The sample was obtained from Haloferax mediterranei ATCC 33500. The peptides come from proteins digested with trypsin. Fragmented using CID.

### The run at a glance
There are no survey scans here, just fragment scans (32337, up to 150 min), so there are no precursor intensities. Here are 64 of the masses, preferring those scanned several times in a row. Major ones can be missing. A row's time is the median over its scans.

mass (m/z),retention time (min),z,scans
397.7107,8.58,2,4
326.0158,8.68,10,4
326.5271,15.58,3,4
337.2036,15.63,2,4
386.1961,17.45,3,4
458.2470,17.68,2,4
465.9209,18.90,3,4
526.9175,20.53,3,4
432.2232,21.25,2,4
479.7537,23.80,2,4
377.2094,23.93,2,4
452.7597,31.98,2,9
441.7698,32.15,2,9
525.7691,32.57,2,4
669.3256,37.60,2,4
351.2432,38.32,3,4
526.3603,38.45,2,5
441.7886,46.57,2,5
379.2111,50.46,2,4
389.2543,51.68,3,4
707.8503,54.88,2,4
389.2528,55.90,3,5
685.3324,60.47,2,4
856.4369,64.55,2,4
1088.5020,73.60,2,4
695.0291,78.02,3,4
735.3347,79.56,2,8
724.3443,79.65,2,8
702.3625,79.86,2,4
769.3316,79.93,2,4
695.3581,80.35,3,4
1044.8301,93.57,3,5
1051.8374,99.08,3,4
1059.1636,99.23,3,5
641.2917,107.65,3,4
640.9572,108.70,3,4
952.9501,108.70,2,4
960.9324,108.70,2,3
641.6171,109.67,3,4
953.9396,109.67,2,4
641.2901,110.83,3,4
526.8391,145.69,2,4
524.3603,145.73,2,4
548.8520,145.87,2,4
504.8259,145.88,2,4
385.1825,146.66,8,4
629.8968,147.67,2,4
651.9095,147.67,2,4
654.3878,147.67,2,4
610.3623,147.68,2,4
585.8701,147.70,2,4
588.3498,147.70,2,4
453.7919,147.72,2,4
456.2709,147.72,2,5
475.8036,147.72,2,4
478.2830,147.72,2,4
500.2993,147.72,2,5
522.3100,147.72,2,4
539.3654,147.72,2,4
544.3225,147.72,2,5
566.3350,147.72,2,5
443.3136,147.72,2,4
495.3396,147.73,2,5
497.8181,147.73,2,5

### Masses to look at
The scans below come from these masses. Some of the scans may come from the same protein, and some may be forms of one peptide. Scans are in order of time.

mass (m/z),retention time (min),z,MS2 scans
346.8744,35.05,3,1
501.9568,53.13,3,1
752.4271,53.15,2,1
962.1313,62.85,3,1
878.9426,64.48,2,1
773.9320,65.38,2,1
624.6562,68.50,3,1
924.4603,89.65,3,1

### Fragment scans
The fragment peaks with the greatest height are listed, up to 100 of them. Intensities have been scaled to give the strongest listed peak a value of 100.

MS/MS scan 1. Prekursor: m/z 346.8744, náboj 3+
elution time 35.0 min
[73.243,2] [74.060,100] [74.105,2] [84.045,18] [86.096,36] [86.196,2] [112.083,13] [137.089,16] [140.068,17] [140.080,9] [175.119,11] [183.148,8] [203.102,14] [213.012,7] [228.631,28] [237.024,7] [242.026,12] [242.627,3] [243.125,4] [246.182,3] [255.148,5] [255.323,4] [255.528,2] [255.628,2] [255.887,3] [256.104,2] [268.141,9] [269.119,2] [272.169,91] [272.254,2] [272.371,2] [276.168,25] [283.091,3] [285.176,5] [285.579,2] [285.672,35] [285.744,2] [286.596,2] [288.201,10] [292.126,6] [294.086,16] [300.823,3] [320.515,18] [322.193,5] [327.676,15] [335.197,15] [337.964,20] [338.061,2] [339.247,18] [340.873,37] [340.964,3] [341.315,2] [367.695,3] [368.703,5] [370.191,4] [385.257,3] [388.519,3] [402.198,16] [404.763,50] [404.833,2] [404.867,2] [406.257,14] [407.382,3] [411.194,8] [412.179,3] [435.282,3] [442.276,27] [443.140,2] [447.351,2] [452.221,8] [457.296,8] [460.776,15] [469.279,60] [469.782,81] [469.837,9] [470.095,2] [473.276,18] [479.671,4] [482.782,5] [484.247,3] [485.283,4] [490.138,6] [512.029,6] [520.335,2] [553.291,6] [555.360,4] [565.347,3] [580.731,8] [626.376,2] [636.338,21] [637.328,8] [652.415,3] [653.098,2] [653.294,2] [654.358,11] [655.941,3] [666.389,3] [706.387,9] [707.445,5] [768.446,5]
Best hit: TERPLGLPR
Confidence: 99%
Protein: Metal cation transporter (HFX_0508, I3R1X5)
What each peak is: 175.119 -> y1, 272.169 -> y2, 385.257 -> y3, 442.276 -> y4, 555.360 -> y5, 652.415 -> y6, 404.763 -> y7++, 469.279 -> y8++, 484.247 -> b4, 242.627 -> b4++, 654.358 -> b6, 327.676 -> b6++, 255.148 -> y2-NH3, 460.776 -> y8-NH3++, 636.338 -> b6-H2O, 637.328 -> b6-NH3, 74.060 -> a1, 203.102 -> a2, 340.873 -> parent-H2O+++, 84.045 -> Imm-E-H2O, 86.096 -> Imm-L/I

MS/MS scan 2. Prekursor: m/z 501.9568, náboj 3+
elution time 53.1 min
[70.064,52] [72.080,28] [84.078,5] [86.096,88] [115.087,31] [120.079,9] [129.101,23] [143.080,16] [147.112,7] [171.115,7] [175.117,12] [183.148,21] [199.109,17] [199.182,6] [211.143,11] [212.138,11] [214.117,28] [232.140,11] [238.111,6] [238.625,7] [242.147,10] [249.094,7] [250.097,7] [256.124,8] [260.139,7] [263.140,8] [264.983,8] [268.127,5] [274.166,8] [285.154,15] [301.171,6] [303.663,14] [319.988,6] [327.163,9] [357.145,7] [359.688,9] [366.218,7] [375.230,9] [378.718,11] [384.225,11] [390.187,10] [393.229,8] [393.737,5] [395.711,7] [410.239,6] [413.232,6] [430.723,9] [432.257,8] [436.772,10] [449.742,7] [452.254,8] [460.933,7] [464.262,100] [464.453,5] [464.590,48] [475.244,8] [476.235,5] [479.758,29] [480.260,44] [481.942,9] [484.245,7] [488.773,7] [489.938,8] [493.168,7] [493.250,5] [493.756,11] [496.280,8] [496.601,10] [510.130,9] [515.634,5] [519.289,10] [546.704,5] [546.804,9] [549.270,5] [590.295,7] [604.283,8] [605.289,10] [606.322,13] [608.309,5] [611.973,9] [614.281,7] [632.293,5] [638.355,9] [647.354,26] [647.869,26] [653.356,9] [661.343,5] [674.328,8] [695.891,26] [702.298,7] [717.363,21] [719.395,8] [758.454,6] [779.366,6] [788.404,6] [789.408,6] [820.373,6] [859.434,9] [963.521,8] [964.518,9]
Best hit: LPTTKPFISSGISR
Confidence: 99%
Protein: Alpha/beta hydrolase (HFX_1650, I3R546)
What each peak is: 175.117 -> y1, 375.230 -> y3, 432.257 -> y4, 519.289 -> y5, 606.322 -> y6, 303.663 -> y6++, 719.395 -> y7, 963.521 -> y9, 647.354 -> y12++, 695.891 -> y13++, 464.262 -> y13+++, 211.143 -> b2, 413.232 -> b4, 393.229 -> b7++, 638.355 -> y12-H2O++, 384.225 -> b7-H2O++, 183.148 -> a2, 496.280 -> parent-NH3+++, 70.064 -> Imm-P, 86.096 -> Imm-L/I, 120.079 -> Imm-F, 964.518 -> y9 isotope

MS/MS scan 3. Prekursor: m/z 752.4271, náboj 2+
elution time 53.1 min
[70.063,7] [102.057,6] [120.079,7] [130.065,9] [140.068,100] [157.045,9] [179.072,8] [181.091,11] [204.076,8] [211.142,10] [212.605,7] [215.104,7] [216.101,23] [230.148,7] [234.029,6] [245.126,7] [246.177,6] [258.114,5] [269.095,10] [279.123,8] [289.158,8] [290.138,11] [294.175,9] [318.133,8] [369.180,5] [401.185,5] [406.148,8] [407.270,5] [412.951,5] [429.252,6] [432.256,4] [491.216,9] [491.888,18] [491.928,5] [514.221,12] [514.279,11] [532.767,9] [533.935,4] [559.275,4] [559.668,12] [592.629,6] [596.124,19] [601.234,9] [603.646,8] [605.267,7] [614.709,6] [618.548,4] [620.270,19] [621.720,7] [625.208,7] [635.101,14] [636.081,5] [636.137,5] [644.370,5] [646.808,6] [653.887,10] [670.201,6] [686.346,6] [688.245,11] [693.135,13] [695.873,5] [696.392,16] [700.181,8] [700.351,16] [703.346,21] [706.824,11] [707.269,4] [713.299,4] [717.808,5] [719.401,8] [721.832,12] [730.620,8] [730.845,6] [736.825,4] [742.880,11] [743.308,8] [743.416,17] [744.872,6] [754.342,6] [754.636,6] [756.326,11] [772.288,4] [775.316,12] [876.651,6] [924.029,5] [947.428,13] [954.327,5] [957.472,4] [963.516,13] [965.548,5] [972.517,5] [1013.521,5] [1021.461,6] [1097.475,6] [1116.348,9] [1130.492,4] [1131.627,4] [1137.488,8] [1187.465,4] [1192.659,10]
The same neutral mass as scan 2, in a different charge state and at about the same time. Recurring here: that scan's b2, y4, y7 and y9.
Best hit: LPTTKPFISSGISR
Confidence: 90%
Protein: Alpha/beta hydrolase (HFX_1650, I3R546)
What each peak is: 432.256 -> y4, 719.401 -> y7, 963.516 -> y9, 1192.659 -> y11, 695.873 -> y13++, 211.142 -> b2, 245.126 -> y2-NH3, 294.175 -> b3-H2O, 743.416 -> parent-H2O++, 70.063 -> Imm-P, 120.079 -> Imm-F

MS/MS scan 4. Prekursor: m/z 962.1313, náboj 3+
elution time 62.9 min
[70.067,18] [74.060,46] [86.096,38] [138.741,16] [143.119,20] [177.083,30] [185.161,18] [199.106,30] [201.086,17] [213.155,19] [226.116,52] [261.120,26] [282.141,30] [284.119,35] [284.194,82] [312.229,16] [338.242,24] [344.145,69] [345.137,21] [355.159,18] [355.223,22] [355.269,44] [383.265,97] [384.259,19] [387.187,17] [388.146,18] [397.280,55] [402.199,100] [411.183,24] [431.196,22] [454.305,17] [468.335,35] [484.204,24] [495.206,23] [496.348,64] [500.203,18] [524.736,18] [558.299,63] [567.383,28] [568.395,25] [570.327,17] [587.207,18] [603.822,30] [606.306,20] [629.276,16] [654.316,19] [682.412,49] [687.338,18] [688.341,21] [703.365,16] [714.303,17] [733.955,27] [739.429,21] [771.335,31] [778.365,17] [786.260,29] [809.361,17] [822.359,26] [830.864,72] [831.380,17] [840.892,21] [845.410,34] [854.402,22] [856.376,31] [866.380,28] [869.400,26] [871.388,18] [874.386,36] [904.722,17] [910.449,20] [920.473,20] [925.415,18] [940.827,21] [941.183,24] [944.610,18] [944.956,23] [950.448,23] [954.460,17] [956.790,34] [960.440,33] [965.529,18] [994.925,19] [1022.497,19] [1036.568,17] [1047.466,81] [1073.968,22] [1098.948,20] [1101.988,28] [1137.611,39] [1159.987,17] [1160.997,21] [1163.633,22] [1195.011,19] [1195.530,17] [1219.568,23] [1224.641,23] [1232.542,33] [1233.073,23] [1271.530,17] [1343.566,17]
Best hit: VLAVLADGPEATSPTTENASDGTERPQSA
Confidence: 99%
Protein: Alpha/beta hydrolase (HFX_1650, I3R546)
What each peak is: 402.199 -> y4, 558.299 -> y5, 687.338 -> y6, 845.410 -> y8, 960.440 -> y9, 1047.466 -> y10, 1232.542 -> y12, 830.864 -> y16++, 874.386 -> y17++, 1101.988 -> y22++, 1195.011 -> y24++, 284.194 -> b3, 383.265 -> b4, 496.348 -> b5, 567.383 -> b6, 682.412 -> b7, 739.429 -> b8, 965.529 -> b10, 1036.568 -> b11, 1137.611 -> b12, 1224.641 -> b13, 1343.566 -> y13-H2O, 822.359 -> y16-NH3++, 1233.073 -> b25-H2O++, 355.269 -> a4, 345.137 -> int. TEN, 355.159 -> int. GPEA, 387.187 -> int. TSPT, 388.146 -> int. NASD, 397.280 -> int. LAVL, 70.067 -> Imm-P, 74.060 -> Imm-T, 86.096 -> Imm-L/I

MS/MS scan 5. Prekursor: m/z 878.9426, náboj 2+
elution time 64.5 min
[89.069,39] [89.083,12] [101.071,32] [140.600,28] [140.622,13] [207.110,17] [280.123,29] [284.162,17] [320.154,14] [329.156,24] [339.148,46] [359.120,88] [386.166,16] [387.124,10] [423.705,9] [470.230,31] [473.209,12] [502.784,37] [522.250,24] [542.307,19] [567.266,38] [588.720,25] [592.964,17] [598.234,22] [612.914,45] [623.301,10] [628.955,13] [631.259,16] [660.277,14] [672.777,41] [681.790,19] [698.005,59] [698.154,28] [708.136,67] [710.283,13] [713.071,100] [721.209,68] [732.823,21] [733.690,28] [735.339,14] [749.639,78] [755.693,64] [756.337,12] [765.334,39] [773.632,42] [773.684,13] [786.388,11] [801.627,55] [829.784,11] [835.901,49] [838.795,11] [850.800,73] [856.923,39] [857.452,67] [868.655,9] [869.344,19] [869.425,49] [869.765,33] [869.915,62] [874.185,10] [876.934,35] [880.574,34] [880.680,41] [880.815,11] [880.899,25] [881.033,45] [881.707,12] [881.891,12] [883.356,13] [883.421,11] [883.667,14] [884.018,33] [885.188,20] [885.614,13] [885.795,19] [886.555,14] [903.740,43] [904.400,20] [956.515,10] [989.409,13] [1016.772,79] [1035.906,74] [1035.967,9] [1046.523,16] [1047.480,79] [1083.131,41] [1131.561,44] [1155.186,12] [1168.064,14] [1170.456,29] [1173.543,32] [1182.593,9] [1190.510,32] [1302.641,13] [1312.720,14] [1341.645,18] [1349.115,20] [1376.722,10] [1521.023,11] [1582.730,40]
Best hit: none found

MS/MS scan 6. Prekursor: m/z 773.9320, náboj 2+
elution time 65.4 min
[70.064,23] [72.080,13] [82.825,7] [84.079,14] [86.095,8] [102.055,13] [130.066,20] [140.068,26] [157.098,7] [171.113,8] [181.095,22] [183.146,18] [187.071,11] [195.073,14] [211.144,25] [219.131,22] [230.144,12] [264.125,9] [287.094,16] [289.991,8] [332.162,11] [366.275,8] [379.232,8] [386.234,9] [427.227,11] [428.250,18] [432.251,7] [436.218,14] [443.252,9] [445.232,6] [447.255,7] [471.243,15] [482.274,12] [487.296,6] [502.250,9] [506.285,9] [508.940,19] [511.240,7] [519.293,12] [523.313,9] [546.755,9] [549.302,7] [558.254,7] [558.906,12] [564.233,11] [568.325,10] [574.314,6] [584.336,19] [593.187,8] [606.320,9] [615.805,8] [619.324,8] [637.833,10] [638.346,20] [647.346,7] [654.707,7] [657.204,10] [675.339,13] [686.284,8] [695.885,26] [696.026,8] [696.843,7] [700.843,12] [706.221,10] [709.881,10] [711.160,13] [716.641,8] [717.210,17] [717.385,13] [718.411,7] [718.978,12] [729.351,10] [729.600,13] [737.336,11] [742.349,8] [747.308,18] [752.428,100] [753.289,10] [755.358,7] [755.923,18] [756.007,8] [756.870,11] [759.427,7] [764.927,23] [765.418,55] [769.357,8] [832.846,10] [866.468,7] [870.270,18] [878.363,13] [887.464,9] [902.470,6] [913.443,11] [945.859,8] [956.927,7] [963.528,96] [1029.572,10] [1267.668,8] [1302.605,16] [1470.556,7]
Compared with scan 2, this peptide measures about 43.00 Da heavier. The peaks in common include scan 2's b2, y4, y5, y6 and y9. Moved by the same mass, divided by the ion's charge: that scan's y13++ to 717.385.
Best hit: LPTTK(carb)PFISSGISR
Confidence: 75%
Alternatives: (carb)-LPTTKPFISSGISR, probability 10%; something else, probability 15%
Protein: Alpha/beta hydrolase (HFX_1650, I3R546)
What each peak is for the leading candidate: 432.251 -> y4, 519.293 -> y5, 606.320 -> y6, 866.468 -> y8, 963.528 -> y9, 482.274 -> y9++, 717.385 -> y13++, 211.144 -> b2, 584.336 -> b5, 506.285 -> b9-NH3++, 549.302 -> b10-H2O++, 183.146 -> a2, 764.927 -> parent-H2O++, 765.418 -> parent-NH3++, 70.064 -> Imm-P, 86.095 -> Imm-L/I

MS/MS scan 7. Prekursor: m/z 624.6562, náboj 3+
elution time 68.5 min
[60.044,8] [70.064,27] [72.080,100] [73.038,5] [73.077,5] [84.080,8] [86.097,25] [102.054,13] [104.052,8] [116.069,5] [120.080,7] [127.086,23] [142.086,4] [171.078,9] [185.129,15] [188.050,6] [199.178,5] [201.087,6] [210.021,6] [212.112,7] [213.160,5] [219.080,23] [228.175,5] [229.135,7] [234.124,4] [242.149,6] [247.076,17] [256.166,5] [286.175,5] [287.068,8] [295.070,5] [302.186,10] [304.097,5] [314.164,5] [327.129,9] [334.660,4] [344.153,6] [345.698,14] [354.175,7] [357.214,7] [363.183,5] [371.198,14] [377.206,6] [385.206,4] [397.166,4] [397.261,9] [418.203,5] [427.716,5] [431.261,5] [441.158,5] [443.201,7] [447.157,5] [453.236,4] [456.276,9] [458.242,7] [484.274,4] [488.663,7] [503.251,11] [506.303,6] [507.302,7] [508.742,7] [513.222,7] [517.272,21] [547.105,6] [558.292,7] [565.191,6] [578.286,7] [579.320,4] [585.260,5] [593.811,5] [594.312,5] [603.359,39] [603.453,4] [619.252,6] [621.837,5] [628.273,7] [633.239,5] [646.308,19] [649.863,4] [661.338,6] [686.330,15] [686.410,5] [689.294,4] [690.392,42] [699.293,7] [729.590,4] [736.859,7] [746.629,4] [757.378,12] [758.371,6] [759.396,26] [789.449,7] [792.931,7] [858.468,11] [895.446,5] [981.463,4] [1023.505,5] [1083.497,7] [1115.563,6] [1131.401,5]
Best hit: LAAEVSDAPDNVSPAFIR
Confidence: 99%
Protein: Alpha/beta hydrolase (HFX_1650, I3R546)
What each peak is: 506.303 -> y4, 603.359 -> y5, 302.186 -> y5++, 690.392 -> y6, 345.698 -> y6++, 789.449 -> y7, 1115.563 -> y10, 558.292 -> y10++, 593.811 -> y11++, 185.129 -> b2, 256.166 -> b3, 385.206 -> b4, 484.274 -> b5, 686.330 -> b7, 757.378 -> b8, 1083.497 -> b11, 357.214 -> a4, 327.129 -> int. PDN, 60.044 -> Imm-S, 70.064 -> Imm-P, 72.080 -> Imm-V, 86.097 -> Imm-L/I, 102.054 -> Imm-E, 120.080 -> Imm-F, 594.312 -> y11++ isotope

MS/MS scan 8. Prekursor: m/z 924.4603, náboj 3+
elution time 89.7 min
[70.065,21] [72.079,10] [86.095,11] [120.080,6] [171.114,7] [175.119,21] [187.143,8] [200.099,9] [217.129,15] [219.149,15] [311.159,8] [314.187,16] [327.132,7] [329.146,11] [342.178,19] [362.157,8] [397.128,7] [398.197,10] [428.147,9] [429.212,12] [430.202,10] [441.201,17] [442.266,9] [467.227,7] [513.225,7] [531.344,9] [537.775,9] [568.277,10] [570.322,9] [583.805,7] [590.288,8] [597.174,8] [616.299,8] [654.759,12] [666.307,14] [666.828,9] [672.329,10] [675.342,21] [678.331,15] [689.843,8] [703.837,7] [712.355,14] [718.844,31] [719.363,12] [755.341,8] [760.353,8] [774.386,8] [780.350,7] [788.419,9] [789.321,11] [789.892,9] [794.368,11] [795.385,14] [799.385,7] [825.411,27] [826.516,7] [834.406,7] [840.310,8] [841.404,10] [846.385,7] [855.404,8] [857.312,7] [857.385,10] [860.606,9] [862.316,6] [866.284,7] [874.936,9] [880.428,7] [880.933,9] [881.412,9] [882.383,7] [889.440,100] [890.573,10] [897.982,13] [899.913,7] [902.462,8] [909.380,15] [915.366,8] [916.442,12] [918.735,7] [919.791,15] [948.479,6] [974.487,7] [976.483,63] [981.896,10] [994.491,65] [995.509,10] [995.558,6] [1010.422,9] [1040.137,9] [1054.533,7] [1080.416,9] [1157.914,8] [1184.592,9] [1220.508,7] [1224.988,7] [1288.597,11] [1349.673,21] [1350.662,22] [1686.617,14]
Best hit: TIHDAQQSLPPFSPNDVVFTSLSDR
Confidence: 90%
Protein: Alpha/beta hydrolase (HFX_1650, I3R546)
What each peak is: 175.119 -> y1, 678.331 -> y6, 825.411 -> y7, 1349.673 -> y12, 675.342 -> y12++, 718.844 -> y13++, 889.440 -> y16++, 467.227 -> b4, 794.368 -> b7, 881.412 -> b8, 441.201 -> b8++, 994.491 -> b9, 666.828 -> y12-NH3++, 880.428 -> y16-H2O++, 880.933 -> y16-NH3++, 976.483 -> b9-H2O, 187.143 -> a2, 327.132 -> int. PND, 329.146 -> int. NDV, 342.178 -> int. PPF, 429.212 -> int. PPFS, 70.065 -> Imm-P, 72.079 -> Imm-V, 86.095 -> Imm-L/I, 120.080 -> Imm-F

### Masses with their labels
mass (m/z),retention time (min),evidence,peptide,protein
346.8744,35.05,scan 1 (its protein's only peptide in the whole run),TERPLGLPR,Metal cation transporter (I3R1X5) (rests on one peptide)
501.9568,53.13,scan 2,LPTTKPFISSGISR,Alpha/beta hydrolase (I3R546)
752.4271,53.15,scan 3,LPTTKPFISSGISR,Alpha/beta hydrolase (I3R546)
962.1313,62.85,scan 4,VLAVLADGPEATSPTTENASDGTERPQSA,Alpha/beta hydrolase (I3R546)
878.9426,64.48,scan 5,unknown,-
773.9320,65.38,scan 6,LPTTK(carb)PFISSGISR (site uncertain),Alpha/beta hydrolase (I3R546)
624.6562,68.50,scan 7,LAAEVSDAPDNVSPAFIR,Alpha/beta hydrolase (I3R546)
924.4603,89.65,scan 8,TIHDAQQSLPPFSPNDVVFTSLSDR,Alpha/beta hydrolase (I3R546)

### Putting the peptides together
- Scans 2, 3, 4, 6, 7 and 8: 4 peptides of Alpha/beta hydrolase (HFX_1650, I3R546). These scans cover residues 130-143, 151-193 and 231-259 of its 260 residues.